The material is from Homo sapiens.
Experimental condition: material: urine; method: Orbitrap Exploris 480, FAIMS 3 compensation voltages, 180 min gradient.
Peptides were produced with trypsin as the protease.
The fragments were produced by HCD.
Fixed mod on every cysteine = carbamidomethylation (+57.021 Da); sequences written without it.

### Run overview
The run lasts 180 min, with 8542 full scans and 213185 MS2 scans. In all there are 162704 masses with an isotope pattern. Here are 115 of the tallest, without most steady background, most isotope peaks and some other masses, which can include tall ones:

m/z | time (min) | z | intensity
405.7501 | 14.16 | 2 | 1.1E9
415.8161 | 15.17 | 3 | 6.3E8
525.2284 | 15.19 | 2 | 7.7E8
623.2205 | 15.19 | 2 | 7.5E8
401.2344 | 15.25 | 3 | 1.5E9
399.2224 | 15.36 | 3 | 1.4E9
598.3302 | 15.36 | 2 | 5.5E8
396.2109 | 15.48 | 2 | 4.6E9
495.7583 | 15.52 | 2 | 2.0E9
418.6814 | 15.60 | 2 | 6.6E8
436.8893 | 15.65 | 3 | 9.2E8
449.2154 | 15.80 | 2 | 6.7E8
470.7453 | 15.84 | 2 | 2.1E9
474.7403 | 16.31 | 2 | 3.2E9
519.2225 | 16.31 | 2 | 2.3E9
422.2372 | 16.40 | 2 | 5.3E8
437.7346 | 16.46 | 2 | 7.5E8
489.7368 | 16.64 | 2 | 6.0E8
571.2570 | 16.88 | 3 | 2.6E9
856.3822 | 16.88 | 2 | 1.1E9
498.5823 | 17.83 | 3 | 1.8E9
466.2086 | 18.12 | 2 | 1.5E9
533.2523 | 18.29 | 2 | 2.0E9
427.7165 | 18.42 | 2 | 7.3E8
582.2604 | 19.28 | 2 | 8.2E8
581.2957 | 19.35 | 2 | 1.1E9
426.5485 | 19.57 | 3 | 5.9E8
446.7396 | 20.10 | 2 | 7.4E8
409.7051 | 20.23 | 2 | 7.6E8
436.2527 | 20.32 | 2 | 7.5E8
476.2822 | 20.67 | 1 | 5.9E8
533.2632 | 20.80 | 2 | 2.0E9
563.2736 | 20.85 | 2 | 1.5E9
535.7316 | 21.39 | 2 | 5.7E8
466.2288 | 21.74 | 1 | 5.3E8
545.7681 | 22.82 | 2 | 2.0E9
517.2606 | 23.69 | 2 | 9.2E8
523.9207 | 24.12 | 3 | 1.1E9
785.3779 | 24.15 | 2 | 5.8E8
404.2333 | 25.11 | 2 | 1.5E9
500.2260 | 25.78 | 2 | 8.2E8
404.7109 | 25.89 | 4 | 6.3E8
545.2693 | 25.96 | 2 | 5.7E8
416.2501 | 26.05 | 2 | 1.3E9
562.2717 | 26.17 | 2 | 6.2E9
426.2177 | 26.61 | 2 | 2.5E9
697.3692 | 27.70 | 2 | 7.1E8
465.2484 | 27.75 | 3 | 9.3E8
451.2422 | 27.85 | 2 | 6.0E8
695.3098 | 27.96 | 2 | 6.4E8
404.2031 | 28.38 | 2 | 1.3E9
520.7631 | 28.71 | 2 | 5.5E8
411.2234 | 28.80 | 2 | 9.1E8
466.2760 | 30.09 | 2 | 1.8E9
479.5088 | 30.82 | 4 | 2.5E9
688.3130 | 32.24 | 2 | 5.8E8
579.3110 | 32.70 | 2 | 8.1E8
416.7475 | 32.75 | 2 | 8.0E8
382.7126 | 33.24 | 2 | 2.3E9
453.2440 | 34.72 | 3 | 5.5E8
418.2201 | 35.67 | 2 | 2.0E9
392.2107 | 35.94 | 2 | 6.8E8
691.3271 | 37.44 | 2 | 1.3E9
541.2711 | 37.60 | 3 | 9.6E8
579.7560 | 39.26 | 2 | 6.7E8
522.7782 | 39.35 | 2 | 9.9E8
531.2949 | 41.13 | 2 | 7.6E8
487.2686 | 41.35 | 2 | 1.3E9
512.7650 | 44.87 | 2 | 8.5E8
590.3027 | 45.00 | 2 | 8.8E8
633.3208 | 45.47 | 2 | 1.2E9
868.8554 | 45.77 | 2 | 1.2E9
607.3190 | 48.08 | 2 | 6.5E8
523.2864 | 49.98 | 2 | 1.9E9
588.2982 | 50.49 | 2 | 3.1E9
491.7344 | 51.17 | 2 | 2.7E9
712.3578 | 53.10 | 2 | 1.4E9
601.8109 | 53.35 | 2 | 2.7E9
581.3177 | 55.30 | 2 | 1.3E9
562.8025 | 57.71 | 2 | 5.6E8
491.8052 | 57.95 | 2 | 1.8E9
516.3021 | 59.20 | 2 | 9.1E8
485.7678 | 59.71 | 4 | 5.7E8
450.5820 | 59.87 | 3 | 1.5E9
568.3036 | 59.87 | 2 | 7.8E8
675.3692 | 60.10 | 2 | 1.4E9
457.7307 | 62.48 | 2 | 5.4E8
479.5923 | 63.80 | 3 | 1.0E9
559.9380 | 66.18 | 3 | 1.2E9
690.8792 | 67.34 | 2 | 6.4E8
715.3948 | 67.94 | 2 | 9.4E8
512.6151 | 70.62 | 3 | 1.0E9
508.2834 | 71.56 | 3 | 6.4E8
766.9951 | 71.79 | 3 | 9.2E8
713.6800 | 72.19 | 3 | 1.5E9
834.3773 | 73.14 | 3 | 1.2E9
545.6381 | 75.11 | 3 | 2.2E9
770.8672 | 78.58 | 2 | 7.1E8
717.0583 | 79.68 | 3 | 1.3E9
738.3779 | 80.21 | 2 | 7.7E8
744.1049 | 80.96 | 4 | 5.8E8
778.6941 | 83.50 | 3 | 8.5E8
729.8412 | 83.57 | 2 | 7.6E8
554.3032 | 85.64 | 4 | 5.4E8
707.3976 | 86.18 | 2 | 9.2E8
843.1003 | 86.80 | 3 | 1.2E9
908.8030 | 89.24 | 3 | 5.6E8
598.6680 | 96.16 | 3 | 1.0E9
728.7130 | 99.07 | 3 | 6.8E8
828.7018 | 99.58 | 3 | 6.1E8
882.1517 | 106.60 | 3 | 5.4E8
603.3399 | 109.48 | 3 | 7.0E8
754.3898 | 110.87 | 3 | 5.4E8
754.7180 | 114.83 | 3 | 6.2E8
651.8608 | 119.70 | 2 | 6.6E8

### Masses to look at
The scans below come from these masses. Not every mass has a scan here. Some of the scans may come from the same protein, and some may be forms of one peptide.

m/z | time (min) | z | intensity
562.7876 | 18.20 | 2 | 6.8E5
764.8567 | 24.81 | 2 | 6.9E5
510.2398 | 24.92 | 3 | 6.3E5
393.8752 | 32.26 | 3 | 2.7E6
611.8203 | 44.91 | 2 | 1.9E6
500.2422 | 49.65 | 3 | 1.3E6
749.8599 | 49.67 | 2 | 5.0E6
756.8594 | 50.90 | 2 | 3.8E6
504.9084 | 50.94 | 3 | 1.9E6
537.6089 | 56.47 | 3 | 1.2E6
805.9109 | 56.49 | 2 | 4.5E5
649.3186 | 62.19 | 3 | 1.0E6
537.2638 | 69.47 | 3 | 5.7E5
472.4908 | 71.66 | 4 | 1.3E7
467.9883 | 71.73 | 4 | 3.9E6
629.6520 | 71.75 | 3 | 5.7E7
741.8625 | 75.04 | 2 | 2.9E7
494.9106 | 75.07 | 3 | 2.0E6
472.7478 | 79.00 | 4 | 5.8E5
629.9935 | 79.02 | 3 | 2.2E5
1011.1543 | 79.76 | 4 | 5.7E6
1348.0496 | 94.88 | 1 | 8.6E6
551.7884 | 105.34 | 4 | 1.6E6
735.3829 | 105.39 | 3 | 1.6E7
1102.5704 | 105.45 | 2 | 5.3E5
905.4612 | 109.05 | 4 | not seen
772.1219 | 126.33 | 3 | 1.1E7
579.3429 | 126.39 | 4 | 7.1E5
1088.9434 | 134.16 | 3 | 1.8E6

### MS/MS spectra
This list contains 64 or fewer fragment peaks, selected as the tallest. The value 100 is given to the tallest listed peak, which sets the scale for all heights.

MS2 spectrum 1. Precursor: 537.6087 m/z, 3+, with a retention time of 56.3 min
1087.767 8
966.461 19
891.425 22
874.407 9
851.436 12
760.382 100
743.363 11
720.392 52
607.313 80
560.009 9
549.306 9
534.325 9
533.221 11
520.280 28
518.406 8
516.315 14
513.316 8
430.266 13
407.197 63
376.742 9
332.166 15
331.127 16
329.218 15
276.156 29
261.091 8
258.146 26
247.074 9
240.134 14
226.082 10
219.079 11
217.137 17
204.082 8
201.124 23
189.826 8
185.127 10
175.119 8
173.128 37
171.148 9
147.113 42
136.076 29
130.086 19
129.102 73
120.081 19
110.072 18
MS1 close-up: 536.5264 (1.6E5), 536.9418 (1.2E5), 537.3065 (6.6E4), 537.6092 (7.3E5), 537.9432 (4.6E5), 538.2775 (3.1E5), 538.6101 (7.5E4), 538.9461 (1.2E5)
Top hit: KVTTSQDMLSIMEK, 99%
Source protein: Plasma protease C1 inhibitor (SERPING1, P05155)
Fragment annotation: y1-H2O at 129.10; y1-NH3 at 130.09; y1 at 147.11; VT-CO internal at 173.13; VT internal at 201.12; DM-CO internal at 219.08; DM internal at 247.07; y2-H2O at 258.15; ME internal at 261.09; y2 at 276.16; b3 at 329.22; SQD internal at 331.13; MLS internal at 332.17; y3 at 407.20; b4 at 430.27; y4 at 520.28; y5 at 607.31; y6 at 720.39; b7-NH3 at 743.36; b7 at 760.38; y7 at 851.44; b8 at 891.43; y8 at 966.46

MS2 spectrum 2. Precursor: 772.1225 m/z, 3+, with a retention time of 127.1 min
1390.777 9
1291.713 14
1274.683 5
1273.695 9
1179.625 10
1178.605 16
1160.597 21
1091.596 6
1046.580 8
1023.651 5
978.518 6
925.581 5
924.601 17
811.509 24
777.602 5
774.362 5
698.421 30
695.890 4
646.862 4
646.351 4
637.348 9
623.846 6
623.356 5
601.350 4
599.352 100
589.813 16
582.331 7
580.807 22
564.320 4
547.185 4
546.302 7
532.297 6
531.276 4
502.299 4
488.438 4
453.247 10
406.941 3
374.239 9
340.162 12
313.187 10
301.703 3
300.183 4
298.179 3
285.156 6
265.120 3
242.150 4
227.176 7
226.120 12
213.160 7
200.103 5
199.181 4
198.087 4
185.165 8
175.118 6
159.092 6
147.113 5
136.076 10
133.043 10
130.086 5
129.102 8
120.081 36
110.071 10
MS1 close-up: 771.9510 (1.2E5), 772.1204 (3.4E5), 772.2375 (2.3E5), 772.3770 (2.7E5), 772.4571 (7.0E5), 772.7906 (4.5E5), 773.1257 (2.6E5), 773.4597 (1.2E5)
Top hit: VGQLQLSHN(deam)LSLVILVPQNLK, 75%; VGQLQ(deam)LSHNLSLVILVPQNLK, 20%
The fragments leave the site open.
Source protein: Plasma protease C1 inhibitor (SERPING1, P05155)
Fragment annotation under the best match: imm. H at 110.07; a2 at 129.10; y1-NH3 at 130.09; y1 at 147.11; LV-CO internal at 185.17; IL-CO internal at 199.18; LV internal at 213.16; PQ internal at 226.12; IL internal at 227.18; QL internal at 242.15; b3 at 285.16; y5++ at 300.18; PQN internal at 340.16; y3 at 374.24; PQNL internal at 453.25; y4 at 502.30; b10++ at 546.30; b11-H2O++ at 580.81; y5-NH3 at 582.33; b11++ at 589.81; y5 at 599.35; b12-H2O++ at 637.35; b12++ at 646.35; b13++ at 695.89; y6 at 698.42; y7 at 811.51; y8 at 924.60; b9 at 978.52; y9 at 1023.65; b10 at 1091.60; b11-H2O at 1160.60; b11 at 1178.61; b12-H2O at 1273.70; b12-NH3 at 1274.68; b12 at 1291.71; b13 at 1390.78

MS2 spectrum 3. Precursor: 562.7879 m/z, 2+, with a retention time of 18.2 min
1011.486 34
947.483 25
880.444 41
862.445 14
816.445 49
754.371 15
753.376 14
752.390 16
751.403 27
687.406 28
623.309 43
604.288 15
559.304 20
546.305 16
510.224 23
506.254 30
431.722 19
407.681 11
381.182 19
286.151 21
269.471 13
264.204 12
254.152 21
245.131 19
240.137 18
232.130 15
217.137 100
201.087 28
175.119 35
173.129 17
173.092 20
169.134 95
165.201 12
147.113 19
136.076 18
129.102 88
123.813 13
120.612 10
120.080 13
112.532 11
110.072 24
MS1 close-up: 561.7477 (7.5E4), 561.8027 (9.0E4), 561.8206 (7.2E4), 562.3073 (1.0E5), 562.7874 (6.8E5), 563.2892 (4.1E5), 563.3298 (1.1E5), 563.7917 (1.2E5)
Top hit: IMEKLEM(ox)SK, 99%
Source protein: Plasma protease C1 inhibitor (SERPING1, P05155)
Fragment annotation: y1-H2O at 129.10; y1 at 147.11; a2 at 217.14; b2 at 245.13; y3 at 381.18; y7-H2O++ at 431.72; y4 at 510.22; y5 at 623.31; y6-CH4SO at 687.41; y6 at 751.40; y7-CH4SO at 816.45; y7-H2O at 862.45; y7 at 880.44; y8-CH4SO at 947.48; y8 at 1011.49

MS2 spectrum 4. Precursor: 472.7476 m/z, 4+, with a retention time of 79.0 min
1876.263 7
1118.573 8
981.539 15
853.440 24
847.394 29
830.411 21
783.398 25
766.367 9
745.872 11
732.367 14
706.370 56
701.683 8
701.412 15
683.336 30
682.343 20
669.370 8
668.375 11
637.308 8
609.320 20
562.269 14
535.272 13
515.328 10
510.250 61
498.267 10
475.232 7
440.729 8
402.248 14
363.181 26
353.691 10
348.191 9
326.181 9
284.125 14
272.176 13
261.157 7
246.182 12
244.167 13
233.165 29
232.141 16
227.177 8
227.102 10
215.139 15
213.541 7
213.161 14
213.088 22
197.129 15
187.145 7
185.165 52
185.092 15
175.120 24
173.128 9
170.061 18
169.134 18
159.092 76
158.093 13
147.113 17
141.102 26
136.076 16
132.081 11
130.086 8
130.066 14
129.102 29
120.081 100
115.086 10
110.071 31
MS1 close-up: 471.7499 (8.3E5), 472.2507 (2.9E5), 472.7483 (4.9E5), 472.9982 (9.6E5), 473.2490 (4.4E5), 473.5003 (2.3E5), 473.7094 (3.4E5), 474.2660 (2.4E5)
Top hit: VLWDQQHKFPVFMGR, 99%
Source protein: Plasma protease C1 inhibitor (SERPING1, P05155)
Fragment annotation: imm. H at 110.07; imm. F at 120.08; y1-NH3 at 158.09; imm. W at 159.09; PV-CO internal at 169.13; y1 at 175.12; a2 at 185.17; PV internal at 197.13; b2 at 213.16; y2 at 232.14; y6++ at 353.69; y3 at 363.18; y4 at 510.25; y5 at 609.32; y6 at 706.37; y7 at 853.44; y8 at 981.54

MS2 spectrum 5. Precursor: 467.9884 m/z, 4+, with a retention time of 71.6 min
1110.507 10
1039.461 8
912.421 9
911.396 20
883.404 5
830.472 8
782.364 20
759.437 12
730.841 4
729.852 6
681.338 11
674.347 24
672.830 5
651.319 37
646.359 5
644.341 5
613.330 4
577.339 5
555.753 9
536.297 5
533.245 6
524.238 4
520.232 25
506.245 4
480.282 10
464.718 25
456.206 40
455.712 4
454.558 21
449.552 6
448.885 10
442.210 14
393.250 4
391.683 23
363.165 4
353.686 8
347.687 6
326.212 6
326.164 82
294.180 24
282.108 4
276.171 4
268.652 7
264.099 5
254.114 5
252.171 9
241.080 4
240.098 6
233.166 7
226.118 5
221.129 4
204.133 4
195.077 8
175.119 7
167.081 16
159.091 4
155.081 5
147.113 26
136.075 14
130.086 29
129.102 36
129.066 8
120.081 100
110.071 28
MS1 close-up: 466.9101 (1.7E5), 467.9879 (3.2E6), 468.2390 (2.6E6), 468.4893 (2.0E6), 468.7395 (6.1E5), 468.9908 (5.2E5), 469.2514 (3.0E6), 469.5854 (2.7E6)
Top hit: HRLEDMEQALS(-h2o)PSVFK, 90%
Source protein: Plasma protease C1 inhibitor (SERPING1, P05155)
Fragment annotation: imm. H at 110.07; imm. F at 120.08; y1-H2O at 129.10; y1-NH3 at 130.09; y1 at 147.11; S(-h2o)P internal at 167.08; b3++ at 204.13; S(-h2o)PS internal at 254.11; b4++ at 268.65; y2-H2O at 276.17; y2 at 294.18; b5++ at 326.16; b6++ at 391.68; y3 at 393.25; b7++ at 456.21; y4 at 480.28; b8++ at 520.23; b4 at 536.30; b9++ at 555.75; y5 at 577.34; y6 at 646.36; b5 at 651.32; b13-H2O++ at 729.85; y7 at 759.44; b6 at 782.36; y8 at 830.47; a7 at 883.40; b7 at 911.40; b8 at 1039.46; b9 at 1110.51

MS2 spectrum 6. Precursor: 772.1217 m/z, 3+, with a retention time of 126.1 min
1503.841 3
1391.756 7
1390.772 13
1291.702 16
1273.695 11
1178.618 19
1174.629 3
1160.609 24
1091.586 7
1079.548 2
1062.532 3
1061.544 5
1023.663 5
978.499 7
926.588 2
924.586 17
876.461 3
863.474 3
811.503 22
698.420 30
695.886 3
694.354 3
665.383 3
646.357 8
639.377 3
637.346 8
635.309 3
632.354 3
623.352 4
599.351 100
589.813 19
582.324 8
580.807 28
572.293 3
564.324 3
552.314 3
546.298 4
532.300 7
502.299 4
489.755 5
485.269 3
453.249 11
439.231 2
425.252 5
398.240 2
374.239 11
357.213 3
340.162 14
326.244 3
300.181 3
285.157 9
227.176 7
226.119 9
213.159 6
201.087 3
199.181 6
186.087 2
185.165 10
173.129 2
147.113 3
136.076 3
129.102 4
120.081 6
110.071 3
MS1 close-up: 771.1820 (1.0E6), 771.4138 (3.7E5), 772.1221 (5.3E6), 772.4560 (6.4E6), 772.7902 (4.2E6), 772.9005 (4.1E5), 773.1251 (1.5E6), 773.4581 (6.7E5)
Top hit: VGQLQLSHN(deam)LSLVILVPQNLK, 98%
Source protein: Plasma protease C1 inhibitor (SERPING1, P05155)
Fragment annotation: imm. H at 110.07; a2 at 129.10; y1 at 147.11; LV-CO internal at 185.17; GQ internal at 186.09; IL-CO internal at 199.18; LV internal at 213.16; PQ internal at 226.12; IL internal at 227.18; b3 at 285.16; y5++ at 300.18; LVI internal at 326.24; PQN internal at 340.16; y3-NH3 at 357.21; y3 at 374.24; b4 at 398.24; VPQN internal at 439.23; PQNL internal at 453.25; y4-NH3 at 485.27; b9++ at 489.76; y4 at 502.30; b10++ at 546.30; b11-H2O++ at 580.81; y5-NH3 at 582.32; b11++ at 589.81; y5 at 599.35; b12-H2O++ at 637.35; b6 at 639.38; b12++ at 646.36; b13++ at 695.89; y6 at 698.42; y7 at 811.50; b8 at 863.47; y8 at 924.59; b9 at 978.50; y9 at 1023.66; b10 at 1091.59; b11-H2O at 1160.61; b11 at 1178.62; b12-H2O at 1273.70; b12 at 1291.70; b13 at 1390.77; b14 at 1503.84

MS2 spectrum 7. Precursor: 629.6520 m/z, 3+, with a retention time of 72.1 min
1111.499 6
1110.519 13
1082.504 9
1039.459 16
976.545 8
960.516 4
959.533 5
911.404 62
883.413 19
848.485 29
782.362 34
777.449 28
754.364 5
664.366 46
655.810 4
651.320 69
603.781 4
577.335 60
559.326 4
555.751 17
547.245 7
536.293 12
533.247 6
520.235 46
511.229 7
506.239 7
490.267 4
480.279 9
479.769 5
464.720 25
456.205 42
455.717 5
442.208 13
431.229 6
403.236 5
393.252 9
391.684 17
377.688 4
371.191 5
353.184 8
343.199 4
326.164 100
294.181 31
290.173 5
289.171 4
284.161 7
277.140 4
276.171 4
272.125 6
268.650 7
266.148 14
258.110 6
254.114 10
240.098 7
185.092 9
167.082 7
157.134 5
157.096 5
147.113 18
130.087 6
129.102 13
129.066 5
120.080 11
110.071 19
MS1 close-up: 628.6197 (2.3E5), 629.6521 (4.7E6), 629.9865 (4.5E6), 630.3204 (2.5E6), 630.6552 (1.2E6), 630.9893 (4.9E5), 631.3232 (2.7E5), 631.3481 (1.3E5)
Relative to scan 5, the neutral mass is about 18.01 Da heavier. The peaks in common include that scan's b8, b8++, b9++, y1, y2, y3, y4 and y5. Moved by the same mass: scan 5's y6 to 664.37, y7 to 777.45, y8 to 848.49.
Top hit: HRLEDMEQALSPSVFK, 99%
Source protein: Plasma protease C1 inhibitor (SERPING1, P05155)
Fragment annotation: imm. H at 110.07; imm. F at 120.08; y1-H2O at 129.10; y1-NH3 at 130.09; y1 at 147.11; SP-CO internal at 157.10; SP-H2O internal at 167.08; SP internal at 185.09; EQ-H2O internal at 240.10; SPS-H2O internal at 254.11; EQ internal at 258.11; PSV-H2O internal at 266.15; b4++ at 268.65; SPS internal at 272.13; y2-H2O at 276.17; b2-NH3 at 277.14; PSV internal at 284.16; y5++ at 289.17; y2 at 294.18; b5++ at 326.16; SPSV internal at 371.19; b6++ at 391.68; y3 at 393.25; PSVF internal at 431.23; b7++ at 456.21; y9-H2O++ at 479.77; y4 at 480.28; b8-H2O++ at 511.23; b8++ at 520.24; b4 at 536.29; b9-NH3++ at 547.25; b9++ at 555.75; y5-H2O at 559.33; y5 at 577.34; b10-NH3++ at 603.78; b5 at 651.32; b11++ at 655.81; y6 at 664.37; a6 at 754.36; y7 at 777.45; b6 at 782.36; y8 at 848.49; a7 at 883.41; b7 at 911.40; y9 at 976.55; b8 at 1039.46

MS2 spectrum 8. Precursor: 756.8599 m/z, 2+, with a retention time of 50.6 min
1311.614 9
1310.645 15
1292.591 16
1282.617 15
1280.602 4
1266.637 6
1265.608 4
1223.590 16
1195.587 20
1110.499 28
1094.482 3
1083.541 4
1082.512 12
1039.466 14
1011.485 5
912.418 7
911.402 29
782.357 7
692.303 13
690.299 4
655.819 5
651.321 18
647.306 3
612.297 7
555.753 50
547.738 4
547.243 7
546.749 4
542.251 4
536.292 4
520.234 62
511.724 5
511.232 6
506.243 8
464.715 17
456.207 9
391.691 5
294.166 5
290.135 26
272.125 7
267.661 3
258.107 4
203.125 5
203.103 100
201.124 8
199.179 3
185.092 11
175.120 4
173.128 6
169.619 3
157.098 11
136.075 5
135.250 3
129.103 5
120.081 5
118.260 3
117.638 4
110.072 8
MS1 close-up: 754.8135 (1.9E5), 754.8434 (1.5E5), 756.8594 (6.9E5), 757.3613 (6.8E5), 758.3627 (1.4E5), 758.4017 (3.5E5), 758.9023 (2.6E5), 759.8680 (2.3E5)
Relative to scan 7, this peptide measures about 374.23 Da lighter. Recurring here: scan 7's b6, b6++, b7, b7++, b8, b8++, b9++ and b11++. Shifted by that mass: scan 7's y5 to 203.10 (y2 here), y6 to 290.14 (y3 here).
Top hit: HRLEDMEQALSPS, 99%
Source protein: Plasma protease C1 inhibitor (SERPING1, P05155)
Fragment annotation: imm. H at 110.07; LS-CO internal at 173.13; y2-H2O at 185.09; LS internal at 201.12; y2 at 203.10; EQ internal at 258.11; y3-H2O at 272.13; y3 at 290.14; b2 at 294.17; b6++ at 391.69; b7++ at 456.21; b8-H2O++ at 511.23; b8-NH3++ at 511.72; b8++ at 520.23; b4 at 536.29; b9-H2O++ at 546.75; b9-NH3++ at 547.24; b9++ at 555.75; b10++ at 612.30; b11-NH3++ at 647.31; b5 at 651.32; b11++ at 655.82; b6 at 782.36; b7 at 911.40; b8 at 1039.47; b9 at 1110.50; a10 at 1195.59; b10 at 1223.59; b11-H2O at 1292.59

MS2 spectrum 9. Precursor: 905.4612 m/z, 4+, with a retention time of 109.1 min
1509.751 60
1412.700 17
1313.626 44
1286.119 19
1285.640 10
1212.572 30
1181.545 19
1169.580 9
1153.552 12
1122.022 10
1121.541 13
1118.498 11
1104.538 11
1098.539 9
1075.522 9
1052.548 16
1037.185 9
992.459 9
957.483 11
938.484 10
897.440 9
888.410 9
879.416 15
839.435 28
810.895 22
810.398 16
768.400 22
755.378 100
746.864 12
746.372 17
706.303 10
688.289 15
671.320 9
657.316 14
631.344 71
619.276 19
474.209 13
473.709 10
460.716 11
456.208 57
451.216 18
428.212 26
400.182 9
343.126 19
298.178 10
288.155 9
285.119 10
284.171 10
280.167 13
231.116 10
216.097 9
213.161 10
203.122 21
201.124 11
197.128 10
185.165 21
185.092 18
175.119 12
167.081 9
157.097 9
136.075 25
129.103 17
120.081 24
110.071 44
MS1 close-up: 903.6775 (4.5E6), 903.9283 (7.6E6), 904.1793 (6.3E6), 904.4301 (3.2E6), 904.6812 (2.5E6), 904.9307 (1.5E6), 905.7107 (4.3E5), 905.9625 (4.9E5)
Top hit: none found

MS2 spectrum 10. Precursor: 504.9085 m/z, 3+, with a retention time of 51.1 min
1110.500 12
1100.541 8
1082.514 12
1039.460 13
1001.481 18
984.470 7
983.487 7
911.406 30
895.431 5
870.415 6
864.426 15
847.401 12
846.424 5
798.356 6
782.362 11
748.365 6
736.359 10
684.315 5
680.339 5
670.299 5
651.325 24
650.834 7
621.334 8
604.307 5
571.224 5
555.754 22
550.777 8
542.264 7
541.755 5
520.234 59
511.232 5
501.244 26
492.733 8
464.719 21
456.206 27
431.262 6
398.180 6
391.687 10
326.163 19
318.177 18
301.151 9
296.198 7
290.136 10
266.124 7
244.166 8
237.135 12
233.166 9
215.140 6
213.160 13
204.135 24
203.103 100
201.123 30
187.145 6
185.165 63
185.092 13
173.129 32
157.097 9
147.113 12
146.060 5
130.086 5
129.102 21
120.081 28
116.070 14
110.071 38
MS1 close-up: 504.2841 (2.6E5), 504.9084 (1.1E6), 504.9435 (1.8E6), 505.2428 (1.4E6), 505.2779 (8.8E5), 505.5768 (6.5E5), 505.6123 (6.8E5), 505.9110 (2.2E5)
The same neutral mass as scan 8, in a different charge state. The peaks in common include scan 8's b7, b7++, b8, b8++, b9, b9++, y2 and y3.
Top hit: HRLEDMEQALSPS, 99%
Source protein: Plasma protease C1 inhibitor (SERPING1, P05155)
Fragment annotation: imm. H at 110.07; LS-CO internal at 173.13; y2-H2O at 185.09; LS internal at 201.12; y2 at 203.10; y3 at 290.14; b5++ at 326.16; b6++ at 391.69; b7++ at 456.21; b8-H2O++ at 511.23; b8++ at 520.23; b9++ at 555.75; b5 at 651.33; b6 at 782.36; b7 at 911.41; b8 at 1039.46; b9 at 1110.50

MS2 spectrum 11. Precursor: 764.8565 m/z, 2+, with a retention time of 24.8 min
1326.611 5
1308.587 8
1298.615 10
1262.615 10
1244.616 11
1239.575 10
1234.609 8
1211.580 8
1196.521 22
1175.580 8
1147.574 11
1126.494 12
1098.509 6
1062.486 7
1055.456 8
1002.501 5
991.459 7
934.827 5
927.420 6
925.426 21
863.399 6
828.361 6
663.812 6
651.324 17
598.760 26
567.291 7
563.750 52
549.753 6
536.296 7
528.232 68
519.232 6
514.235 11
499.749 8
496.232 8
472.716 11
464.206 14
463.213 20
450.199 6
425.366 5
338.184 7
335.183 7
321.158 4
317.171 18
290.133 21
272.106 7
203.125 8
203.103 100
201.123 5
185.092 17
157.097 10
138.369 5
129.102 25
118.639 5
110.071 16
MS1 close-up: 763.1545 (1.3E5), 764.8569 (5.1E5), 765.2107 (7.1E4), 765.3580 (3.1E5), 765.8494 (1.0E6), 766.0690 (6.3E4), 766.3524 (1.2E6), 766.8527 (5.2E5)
Against scan 8, the neutral mass is about 15.99 Da heavier. Recurring here: scan 8's b4, b5, y2 and y3. Moved by the same mass, divided by the ion's charge: scan 8's b7++ to 464.21, b8 to 1055.46, b8++ to 528.23, b9 to 1126.49, b9++ to 563.75.
Top hit: HRLEDM(ox)EQALSPS, 99%
Source protein: Plasma protease C1 inhibitor (SERPING1, P05155)
Fragment annotation: imm. H at 110.07; y2-H2O at 185.09; LS internal at 201.12; y2 at 203.10; y3 at 290.13; b7++ at 464.21; b8-H2O++ at 519.23; b8++ at 528.23; b4 at 536.30; b9++ at 563.75; b5 at 651.32; b11++ at 663.81; b7-CH4SO at 863.40; b8-CH4SO at 991.46; b8 at 1055.46; b9 at 1126.49; b10-CH4SO at 1175.58; a10 at 1211.58; b10 at 1239.58; b11-CH4SO at 1262.62; a11 at 1298.62; b11-H2O at 1308.59; b11 at 1326.61

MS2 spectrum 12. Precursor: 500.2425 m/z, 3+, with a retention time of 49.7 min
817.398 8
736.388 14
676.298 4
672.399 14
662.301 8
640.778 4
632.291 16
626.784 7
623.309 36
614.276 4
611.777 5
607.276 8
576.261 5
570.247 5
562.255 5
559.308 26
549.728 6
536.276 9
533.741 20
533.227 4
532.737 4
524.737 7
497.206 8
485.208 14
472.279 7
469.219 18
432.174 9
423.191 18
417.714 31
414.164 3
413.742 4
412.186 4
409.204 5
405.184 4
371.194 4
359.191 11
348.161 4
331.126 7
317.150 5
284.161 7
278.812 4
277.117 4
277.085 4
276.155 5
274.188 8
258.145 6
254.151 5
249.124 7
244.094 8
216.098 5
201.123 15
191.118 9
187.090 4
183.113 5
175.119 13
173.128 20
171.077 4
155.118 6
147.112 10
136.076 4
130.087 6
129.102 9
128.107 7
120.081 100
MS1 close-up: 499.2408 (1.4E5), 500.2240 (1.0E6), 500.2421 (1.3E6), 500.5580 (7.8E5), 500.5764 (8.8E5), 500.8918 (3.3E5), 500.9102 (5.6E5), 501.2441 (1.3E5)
Top hit: VTTSQDMLSIM(ox)EK, 99%
Source protein: Plasma protease C1 inhibitor (SERPING1, P05155)
Fragment annotation: y1-H2O at 129.10; y1-NH3 at 130.09; y1 at 147.11; a2 at 173.13; b2-H2O at 183.11; b2 at 201.12; y2-H2O at 258.15; y2 at 276.16; b3-H2O at 284.16; SQD internal at 331.13; SIM(ox) internal at 348.16; y3-CH4SO at 359.19; b4-H2O at 371.19; y3-H2O at 405.18; y3 at 423.19; TSQD internal at 432.17; y4-CH4SO at 472.28; y4 at 536.28; y5-CH4SO at 559.31; b6-H2O at 614.28; y5 at 623.31; b6 at 632.29; y6 at 736.39

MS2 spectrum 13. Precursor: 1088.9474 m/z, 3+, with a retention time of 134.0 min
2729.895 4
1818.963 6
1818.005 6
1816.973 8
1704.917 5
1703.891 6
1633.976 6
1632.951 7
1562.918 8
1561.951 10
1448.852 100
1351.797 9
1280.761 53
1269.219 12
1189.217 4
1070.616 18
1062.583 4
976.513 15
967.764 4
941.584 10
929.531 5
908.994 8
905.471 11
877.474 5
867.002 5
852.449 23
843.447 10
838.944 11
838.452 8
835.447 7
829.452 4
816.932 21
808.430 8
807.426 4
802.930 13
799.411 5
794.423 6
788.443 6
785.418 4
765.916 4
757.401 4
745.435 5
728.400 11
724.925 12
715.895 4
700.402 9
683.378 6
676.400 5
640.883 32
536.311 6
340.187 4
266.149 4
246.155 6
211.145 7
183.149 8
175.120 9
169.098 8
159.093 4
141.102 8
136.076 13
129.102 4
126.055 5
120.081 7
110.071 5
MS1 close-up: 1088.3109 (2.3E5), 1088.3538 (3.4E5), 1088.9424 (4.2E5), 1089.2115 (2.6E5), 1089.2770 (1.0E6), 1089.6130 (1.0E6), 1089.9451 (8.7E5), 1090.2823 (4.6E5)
Top hit: LLKFTITQVPIHGHLLFNNTRPVMVFTK, 45%; AHALGLVALGHTLPPAPLAELPLHGHM(ox)IVFR, 10%
Different peptides fit this precursor.
Fragment annotation under the best match: imm. H at 110.07; imm. F at 120.08; y1-H2O at 129.10; b13++ at 724.93; y15++ at 908.99; y18++ at 1062.58; b13 at 1448.85; y15 at 1816.97

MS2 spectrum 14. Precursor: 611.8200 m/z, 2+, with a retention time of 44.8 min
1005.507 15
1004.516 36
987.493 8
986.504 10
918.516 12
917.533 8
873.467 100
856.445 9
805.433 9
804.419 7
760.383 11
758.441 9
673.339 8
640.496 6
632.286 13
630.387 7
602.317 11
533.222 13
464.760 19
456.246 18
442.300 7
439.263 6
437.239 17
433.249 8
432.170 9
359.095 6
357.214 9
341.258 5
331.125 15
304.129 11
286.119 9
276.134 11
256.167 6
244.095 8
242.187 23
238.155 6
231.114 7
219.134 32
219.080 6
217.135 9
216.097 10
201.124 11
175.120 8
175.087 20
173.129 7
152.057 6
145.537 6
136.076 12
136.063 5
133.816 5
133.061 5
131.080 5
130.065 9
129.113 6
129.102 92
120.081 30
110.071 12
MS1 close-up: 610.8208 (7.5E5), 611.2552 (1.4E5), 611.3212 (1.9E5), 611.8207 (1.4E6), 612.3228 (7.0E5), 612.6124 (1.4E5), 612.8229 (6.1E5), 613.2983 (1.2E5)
Top hit: IKVTTSQDMLS, 99%
Source protein: Plasma protease C1 inhibitor (SERPING1, P05155)
Fragment annotation: y2-H2O at 201.12; y2 at 219.13; b2 at 242.19; SQD internal at 331.13; b3 at 341.26; TSQD internal at 432.17; b8++ at 437.24; b4 at 442.30; b6 at 630.39; b7 at 758.44; b8-NH3 at 856.45; b8 at 873.47; b9-H2O at 986.50; b9-NH3 at 987.49; b9 at 1004.52

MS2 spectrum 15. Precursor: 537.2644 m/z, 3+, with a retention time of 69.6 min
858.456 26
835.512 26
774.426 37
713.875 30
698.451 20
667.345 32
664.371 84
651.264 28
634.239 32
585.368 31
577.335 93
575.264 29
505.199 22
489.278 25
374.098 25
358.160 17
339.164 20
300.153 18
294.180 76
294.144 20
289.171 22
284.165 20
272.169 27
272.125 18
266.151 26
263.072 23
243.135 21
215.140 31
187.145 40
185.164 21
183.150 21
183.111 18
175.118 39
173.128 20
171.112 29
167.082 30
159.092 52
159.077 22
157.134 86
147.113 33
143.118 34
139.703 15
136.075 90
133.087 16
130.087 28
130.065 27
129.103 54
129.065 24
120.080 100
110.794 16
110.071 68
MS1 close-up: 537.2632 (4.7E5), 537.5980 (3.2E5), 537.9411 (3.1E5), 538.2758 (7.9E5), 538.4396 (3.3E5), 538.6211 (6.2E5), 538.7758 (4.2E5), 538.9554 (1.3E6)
Compared with scan 7, this peptide measures about 277.16 Da lighter. The peaks in common include scan 7's y1, y2, y5, y5++ and y6. Moved by the same mass: scan 7's b6 to 505.20 (b4 here), b7 to 634.24 (b5 here).
Top hit: LEDM(ox)EQALSPSVFK, 99%
Source protein: Plasma protease C1 inhibitor (SERPING1, P05155)
Fragment annotation: imm. F at 120.08; y1-H2O at 129.10; y1-NH3 at 130.09; y1 at 147.11; a2 at 215.14; b2 at 243.14; SPS internal at 272.13; y5++ at 289.17; y2 at 294.18; b3 at 358.16; b4 at 505.20; y5 at 577.34; b5 at 634.24; y6 at 664.37

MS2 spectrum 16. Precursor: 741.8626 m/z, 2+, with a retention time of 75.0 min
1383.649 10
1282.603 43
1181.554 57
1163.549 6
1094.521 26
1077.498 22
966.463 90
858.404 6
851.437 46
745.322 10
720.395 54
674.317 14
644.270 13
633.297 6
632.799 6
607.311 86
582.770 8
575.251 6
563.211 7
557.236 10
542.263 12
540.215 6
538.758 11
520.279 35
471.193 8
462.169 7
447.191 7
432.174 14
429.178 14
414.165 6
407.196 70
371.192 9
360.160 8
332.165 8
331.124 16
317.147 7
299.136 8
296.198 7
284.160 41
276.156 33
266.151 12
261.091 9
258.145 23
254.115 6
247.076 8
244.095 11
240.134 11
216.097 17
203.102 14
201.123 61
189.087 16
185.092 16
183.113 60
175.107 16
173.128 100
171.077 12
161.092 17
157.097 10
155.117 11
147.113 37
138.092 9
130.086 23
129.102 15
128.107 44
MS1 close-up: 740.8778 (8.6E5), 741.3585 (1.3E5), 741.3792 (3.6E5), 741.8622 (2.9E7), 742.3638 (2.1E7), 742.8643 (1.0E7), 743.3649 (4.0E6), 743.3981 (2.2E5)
Compared with scan 12, this peptide measures about 16.00 Da lighter. The peaks in common include that scan's b2, y1 and y2. Shifted by that mass: scan 12's y3 to 407.20, y4 to 520.28, y5 to 607.31, y6 to 720.40.
Top hit: VTTSQDMLSIMEK, 99%
Source protein: Plasma protease C1 inhibitor (SERPING1, P05155)
Fragment annotation: y1-H2O at 129.10; y1-NH3 at 130.09; y1 at 147.11; TS-CO internal at 161.09; TS-H2O internal at 171.08; a2 at 173.13; TT-CO internal at 175.11; b2-H2O at 183.11; TT-H2O internal at 185.09; TS internal at 189.09; b2 at 201.12; TT internal at 203.10; SQ internal at 216.10; QD internal at 244.10; DM internal at 247.08; y2-H2O at 258.15; ME internal at 261.09; y2 at 276.16; b3-H2O at 284.16; TSQ-H2O internal at 299.14; TSQ internal at 317.15; SQD internal at 331.12; MLS internal at 332.17; DML internal at 360.16; b4-H2O at 371.19; y3 at 407.20; TSQD internal at 432.17; DMLS internal at 447.19; y4 at 520.28; y9-H2O++ at 538.76; y10-NH3++ at 582.77; y5 at 607.31; y11-H2O++ at 632.80; y11-NH3++ at 633.30; y6 at 720.40; b7-H2O at 745.32; y7 at 851.44; b8-H2O at 858.40; y8 at 966.46; y9-NH3 at 1077.50; y9 at 1094.52; y10-H2O at 1163.55; y10 at 1181.55; y11 at 1282.60; y12 at 1383.65

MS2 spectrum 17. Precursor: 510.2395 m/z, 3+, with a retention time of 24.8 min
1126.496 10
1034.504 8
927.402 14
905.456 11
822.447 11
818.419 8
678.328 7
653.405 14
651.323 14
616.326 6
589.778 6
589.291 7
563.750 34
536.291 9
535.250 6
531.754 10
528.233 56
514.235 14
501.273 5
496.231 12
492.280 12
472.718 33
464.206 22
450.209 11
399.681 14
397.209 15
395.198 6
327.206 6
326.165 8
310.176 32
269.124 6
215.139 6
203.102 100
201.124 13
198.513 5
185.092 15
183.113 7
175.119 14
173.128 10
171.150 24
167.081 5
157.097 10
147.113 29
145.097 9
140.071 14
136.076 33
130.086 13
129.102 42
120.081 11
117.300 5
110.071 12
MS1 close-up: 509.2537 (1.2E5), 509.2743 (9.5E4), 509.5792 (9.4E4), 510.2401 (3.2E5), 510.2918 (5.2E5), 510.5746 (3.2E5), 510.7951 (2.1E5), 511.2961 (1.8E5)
The same neutral mass as scan 11, at another charge and at about the same time. Recurring here: scan 11's b4, b5, b7++, b8++, b9, b9++ and y2.
Top hit: HRLEDM(ox)EQALSPS, 99%
Source protein: Plasma protease C1 inhibitor (SERPING1, P05155)
Fragment annotation: imm. H at 110.07; y2-H2O at 185.09; y2 at 203.10; b5++ at 326.17; b6++ at 399.68; b7++ at 464.21; b8++ at 528.23; b4 at 536.29; b9++ at 563.75; b5 at 651.32; b7 at 927.40; b9 at 1126.50

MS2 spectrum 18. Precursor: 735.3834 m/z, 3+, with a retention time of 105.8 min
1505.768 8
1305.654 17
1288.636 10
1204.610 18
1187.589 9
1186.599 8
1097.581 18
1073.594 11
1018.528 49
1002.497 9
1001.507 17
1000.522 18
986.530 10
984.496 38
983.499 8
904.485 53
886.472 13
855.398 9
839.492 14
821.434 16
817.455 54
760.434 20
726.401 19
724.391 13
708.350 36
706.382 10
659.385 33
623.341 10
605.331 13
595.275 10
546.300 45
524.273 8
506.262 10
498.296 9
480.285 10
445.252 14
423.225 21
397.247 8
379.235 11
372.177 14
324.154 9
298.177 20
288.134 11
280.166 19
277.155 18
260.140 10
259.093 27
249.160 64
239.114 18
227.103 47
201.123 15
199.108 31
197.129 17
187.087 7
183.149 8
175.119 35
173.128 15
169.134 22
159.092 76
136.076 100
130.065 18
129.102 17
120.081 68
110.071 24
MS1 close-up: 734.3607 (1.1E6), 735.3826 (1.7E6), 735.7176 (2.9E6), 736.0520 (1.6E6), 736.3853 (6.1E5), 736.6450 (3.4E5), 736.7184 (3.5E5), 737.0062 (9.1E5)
Top hit: YLPEPVTVTWNSGTLTNGVR, 99%
Fragment annotation: imm. Y at 136.08; imm. W at 159.09; PV-CO internal at 169.13; VT-CO internal at 173.13; y1 at 175.12; PV internal at 197.13; PE-CO internal at 199.11; VT internal at 201.12; PE internal at 227.10; a2 at 249.16; TW-CO internal at 260.14; b2 at 277.16; PVT-H2O internal at 280.17; TW internal at 288.13; PVT internal at 298.18; PEP internal at 324.15; PVTV internal at 397.25; PEPV internal at 423.23; y4 at 445.25; PVTVT internal at 498.30; PEPVT internal at 524.27; y5 at 546.30; PEPVTV internal at 623.34; y6 at 659.39; y7 at 760.43; y8 at 817.46; y9-H2O at 886.47; y9 at 904.49; y10-NH3 at 1001.51; y10 at 1018.53; y11-NH3 at 1187.59; y11 at 1204.61; y12-NH3 at 1288.64; y12 at 1305.65; y14 at 1505.77

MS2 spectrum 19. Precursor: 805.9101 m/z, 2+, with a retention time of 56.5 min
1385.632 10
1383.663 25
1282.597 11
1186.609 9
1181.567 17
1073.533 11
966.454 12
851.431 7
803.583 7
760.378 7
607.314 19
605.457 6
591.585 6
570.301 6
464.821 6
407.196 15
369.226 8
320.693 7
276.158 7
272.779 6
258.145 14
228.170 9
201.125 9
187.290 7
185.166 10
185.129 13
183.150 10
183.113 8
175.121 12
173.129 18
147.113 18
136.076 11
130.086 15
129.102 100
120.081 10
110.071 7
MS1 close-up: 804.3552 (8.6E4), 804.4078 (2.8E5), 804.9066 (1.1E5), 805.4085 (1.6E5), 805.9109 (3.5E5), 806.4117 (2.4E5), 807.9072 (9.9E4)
Same neutral mass as scan 1, at another charge and at about the same time. Recurring here: scan 1's b7, y1, y2, y3, y5, y7 and y8.
Top hit: KVTTSQDMLSIMEK, 99%
Source protein: Plasma protease C1 inhibitor (SERPING1, P05155)
Fragment annotation: y1-H2O at 129.10; y1-NH3 at 130.09; y1 at 147.11; VT-CO internal at 173.13; VT-H2O internal at 183.11; VT internal at 201.13; b2 at 228.17; y2-H2O at 258.15; y2 at 276.16; y3 at 407.20; y5 at 607.31; b7 at 760.38; y7 at 851.43; y8 at 966.45; b10-H2O at 1073.53; y10 at 1181.57; b11-H2O at 1186.61; y11 at 1282.60; y12 at 1383.66

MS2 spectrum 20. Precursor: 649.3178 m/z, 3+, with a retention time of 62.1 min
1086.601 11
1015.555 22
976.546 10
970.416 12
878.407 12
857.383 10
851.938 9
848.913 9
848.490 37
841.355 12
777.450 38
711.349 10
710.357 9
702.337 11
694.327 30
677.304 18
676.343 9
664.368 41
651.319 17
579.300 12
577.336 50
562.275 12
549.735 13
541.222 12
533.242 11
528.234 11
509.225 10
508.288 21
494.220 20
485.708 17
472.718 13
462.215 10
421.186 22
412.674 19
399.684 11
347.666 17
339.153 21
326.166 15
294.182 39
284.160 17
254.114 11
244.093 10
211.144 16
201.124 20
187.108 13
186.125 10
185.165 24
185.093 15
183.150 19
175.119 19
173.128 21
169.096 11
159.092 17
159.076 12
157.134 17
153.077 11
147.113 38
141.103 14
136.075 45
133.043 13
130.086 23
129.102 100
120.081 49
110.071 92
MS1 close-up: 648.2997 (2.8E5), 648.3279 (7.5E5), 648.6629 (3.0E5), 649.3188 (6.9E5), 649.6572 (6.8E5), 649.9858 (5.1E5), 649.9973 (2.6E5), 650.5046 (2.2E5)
Relative to scan 7, this peptide measures about 59.00 Da heavier. Recurring here: scan 7's y1, y2, y5, y6, y7, y8 and y9. Shifted by that mass, divided by the ion's charge: that scan's b6 to 841.36, b6++ to 421.19, b7 to 970.42, b7++ to 485.71, b8++ to 549.74.
Top hit: (carb)-HRLEDM(ox)EQALSPSVFK, 65%
Source protein: Plasma protease C1 inhibitor (SERPING1, P05155), if the peptide is right
Fragment annotation: imm. H at 110.07; imm. F at 120.08; y1-H2O at 129.10; y1-NH3 at 130.09; y1 at 147.11; a1 at 153.08; SV-H2O internal at 169.10; LS-CO internal at 173.13; SP internal at 185.09; SV internal at 187.11; LS internal at 201.12; PSV internal at 284.16; y2 at 294.18; b5-NH3++ at 339.15; b5++ at 347.67; b6-NH3++ at 412.67; b6++ at 421.19; b7++ at 485.71; b8-NH3++ at 541.22; b8++ at 549.74; b4-NH3 at 562.28; y5 at 577.34; b4 at 579.30; y6 at 664.37; b5-NH3 at 677.30; b5 at 694.33; y7 at 777.45; b6 at 841.36; y8 at 848.49; b7 at 970.42; y9 at 976.55

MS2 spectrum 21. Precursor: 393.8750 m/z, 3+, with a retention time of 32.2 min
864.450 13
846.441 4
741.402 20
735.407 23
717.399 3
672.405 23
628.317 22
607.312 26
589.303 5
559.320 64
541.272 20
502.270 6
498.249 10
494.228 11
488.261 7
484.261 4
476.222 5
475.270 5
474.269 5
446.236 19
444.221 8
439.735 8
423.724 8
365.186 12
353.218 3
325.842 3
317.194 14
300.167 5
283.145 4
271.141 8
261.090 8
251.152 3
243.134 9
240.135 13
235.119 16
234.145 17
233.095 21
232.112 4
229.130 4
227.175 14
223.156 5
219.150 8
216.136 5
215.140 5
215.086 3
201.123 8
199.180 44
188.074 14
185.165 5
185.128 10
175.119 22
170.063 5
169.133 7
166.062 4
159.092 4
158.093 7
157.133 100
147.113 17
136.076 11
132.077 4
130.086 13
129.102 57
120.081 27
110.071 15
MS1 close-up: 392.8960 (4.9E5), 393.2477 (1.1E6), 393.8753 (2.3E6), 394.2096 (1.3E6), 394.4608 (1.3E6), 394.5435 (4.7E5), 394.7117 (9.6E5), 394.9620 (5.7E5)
Top hit: AIMEKLEMSK, 99%
Source protein: Plasma protease C1 inhibitor (SERPING1, P05155)
Fragment annotation: y1-H2O at 129.10; y1-NH3 at 130.09; y1 at 147.11; a2 at 157.13; b2 at 185.13; y2-H2O at 216.14; y2 at 234.15; y3 at 365.19; y7-H2O++ at 423.72; y4-H2O at 476.22; y4 at 494.23; y8++ at 498.25; IMEK internal at 502.27; y5-H2O at 589.30; y5 at 607.31; y6-H2O at 717.40; y6 at 735.41; y7-H2O at 846.44; y7 at 864.45

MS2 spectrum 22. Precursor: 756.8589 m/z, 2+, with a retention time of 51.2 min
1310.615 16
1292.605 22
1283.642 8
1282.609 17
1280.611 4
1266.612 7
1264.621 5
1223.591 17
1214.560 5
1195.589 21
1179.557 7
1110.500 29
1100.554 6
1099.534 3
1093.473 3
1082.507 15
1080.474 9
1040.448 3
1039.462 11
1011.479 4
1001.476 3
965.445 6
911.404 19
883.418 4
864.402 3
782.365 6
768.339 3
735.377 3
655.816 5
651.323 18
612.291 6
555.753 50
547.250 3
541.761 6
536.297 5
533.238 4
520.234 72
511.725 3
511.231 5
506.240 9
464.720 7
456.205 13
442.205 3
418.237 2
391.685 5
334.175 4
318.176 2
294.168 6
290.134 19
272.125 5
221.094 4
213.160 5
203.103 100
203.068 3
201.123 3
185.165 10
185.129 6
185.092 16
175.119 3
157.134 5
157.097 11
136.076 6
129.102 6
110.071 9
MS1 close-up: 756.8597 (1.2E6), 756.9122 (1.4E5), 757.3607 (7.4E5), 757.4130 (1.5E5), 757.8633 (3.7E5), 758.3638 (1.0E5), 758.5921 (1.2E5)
The same neutral mass as scan 10, in a different charge state and at about the same time. Recurring here: scan 10's b7, b7++, b8, b8++, b9, b9++, y2 and y3.
Top hit: HRLEDMEQALSPS, 99%
Source protein: Plasma protease C1 inhibitor (SERPING1, P05155)
Fragment annotation: imm. H at 110.07; AL-CO internal at 157.13; y2-H2O at 185.09; AL internal at 185.13; LS internal at 201.12; y2 at 203.10; y3-H2O at 272.13; y3 at 290.13; b2 at 294.17; b6++ at 391.69; b7++ at 456.21; b8-H2O++ at 511.23; b8-NH3++ at 511.73; b8++ at 520.23; b4 at 536.30; b9++ at 555.75; b10++ at 612.29; b5 at 651.32; b11++ at 655.82; b6 at 782.37; b7 at 911.40; b8 at 1039.46; a9 at 1082.51; b9-NH3 at 1093.47; b9 at 1110.50; a10 at 1195.59; b10 at 1223.59; b11-H2O at 1292.61; b11 at 1310.62

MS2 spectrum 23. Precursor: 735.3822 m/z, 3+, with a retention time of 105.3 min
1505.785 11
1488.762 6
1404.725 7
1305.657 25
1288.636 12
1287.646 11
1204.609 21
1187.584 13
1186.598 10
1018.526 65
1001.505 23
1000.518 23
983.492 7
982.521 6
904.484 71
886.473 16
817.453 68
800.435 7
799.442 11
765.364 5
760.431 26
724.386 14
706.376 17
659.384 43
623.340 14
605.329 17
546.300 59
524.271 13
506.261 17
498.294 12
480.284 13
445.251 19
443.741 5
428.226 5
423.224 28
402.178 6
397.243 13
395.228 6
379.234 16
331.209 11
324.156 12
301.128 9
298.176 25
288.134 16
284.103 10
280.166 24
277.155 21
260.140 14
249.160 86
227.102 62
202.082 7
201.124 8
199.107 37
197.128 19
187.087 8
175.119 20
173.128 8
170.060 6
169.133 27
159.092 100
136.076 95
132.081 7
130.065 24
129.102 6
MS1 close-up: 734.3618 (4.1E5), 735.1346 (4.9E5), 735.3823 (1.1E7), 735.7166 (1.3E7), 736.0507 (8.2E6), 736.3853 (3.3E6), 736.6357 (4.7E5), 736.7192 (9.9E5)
Same precursor as scan 18. Shared peaks include scan 18's y5, y6, y7, y8, y9, y10, y11 and y12.
Top hit: YLPEPVTVTWNSGTLTNGVR, 99%
Fragment annotation: imm. Y at 136.08; imm. W at 159.09; PV-CO internal at 169.13; VT-CO internal at 173.13; y1 at 175.12; PV internal at 197.13; PE-CO internal at 199.11; VT internal at 201.12; NS internal at 202.08; PE internal at 227.10; a2 at 249.16; TW-CO internal at 260.14; b2 at 277.16; PVT-H2O internal at 280.17; TW internal at 288.13; PVT internal at 298.18; WN internal at 301.13; PEP internal at 324.16; y3 at 331.21; PVTV internal at 397.24; TWN internal at 402.18; PEPV internal at 423.22; y4-NH3 at 428.23; y9-H2O++ at 443.74; y4 at 445.25; PVTVT internal at 498.29; PEPVT internal at 524.27; y5 at 546.30; PEPVTV internal at 623.34; y6 at 659.38; y7 at 760.43; y8-H2O at 799.44; y8 at 817.45; y9-H2O at 886.47; y9 at 904.48; b9-H2O at 982.52; y10-NH3 at 1001.51; y10 at 1018.53; y11-NH3 at 1187.58; y11 at 1204.61; y12-H2O at 1287.65; y12-NH3 at 1288.64; y12 at 1305.66; y13 at 1404.73

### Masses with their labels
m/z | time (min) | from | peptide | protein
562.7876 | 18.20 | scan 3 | IMEKLEM(ox)SK | SERPING1
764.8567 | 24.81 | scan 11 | HRLEDM(ox)EQALSPS | SERPING1
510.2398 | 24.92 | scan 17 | HRLEDM(ox)EQALSPS | SERPING1
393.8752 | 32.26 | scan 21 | AIMEKLEMSK | SERPING1
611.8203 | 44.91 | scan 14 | IKVTTSQDMLS | SERPING1
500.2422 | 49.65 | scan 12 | VTTSQDMLSIM(ox)EK | SERPING1
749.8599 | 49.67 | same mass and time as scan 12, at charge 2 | VTTSQDMLSIM(ox)EK | SERPING1
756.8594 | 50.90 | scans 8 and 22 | HRLEDMEQALSPS | SERPING1
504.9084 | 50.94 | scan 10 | HRLEDMEQALSPS | SERPING1
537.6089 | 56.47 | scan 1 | KVTTSQDMLSIMEK | SERPING1
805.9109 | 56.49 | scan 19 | KVTTSQDMLSIMEK | SERPING1
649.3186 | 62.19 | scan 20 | (carb)-HRLEDM(ox)EQALSPSVFK (uncertain) | SERPING1, if the peptide is right
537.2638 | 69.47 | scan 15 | LEDM(ox)EQALSPSVFK | SERPING1
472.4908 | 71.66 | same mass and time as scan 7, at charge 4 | HRLEDMEQALSPSVFK | SERPING1
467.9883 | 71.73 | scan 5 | HRLEDMEQALS(-h2o)PSVFK | SERPING1
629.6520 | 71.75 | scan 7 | HRLEDMEQALSPSVFK | SERPING1
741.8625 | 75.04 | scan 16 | VTTSQDMLSIMEK | SERPING1
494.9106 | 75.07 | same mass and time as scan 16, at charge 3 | VTTSQDMLSIMEK | SERPING1
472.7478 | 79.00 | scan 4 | VLWDQQHKFPVFMGR | SERPING1
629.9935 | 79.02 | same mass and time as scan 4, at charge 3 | VLWDQQHKFPVFMGR | SERPING1
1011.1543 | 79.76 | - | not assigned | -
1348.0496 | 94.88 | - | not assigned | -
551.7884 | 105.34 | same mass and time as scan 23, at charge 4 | YLPEPVTVTWNSGTLTNGVR | -
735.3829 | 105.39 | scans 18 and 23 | YLPEPVTVTWNSGTLTNGVR | -
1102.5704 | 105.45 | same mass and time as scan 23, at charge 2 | YLPEPVTVTWNSGTLTNGVR | -
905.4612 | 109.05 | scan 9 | not assigned | -
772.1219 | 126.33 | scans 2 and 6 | VGQLQLSHN(deam)LSLVILVPQNLK | SERPING1
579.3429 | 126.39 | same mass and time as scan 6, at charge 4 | VGQLQLSHN(deam)LSLVILVPQNLK | SERPING1
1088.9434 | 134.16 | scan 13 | LLKFTITQVPIHGHLLFNNTRPVMVFTK (only a guess) | -

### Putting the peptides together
- Scans 1, 2, 3, 4, 5, 6, 7, 8, 10, 11, 12, 14, 15, 16, 17, 19, 21 and 22: 10 peptides of Plasma protease C1 inhibitor (SERPING1, P05155). These scans cover residues 344-390, 401-415 and 480-494 of its 500 residues. Scan 20 may belong here too.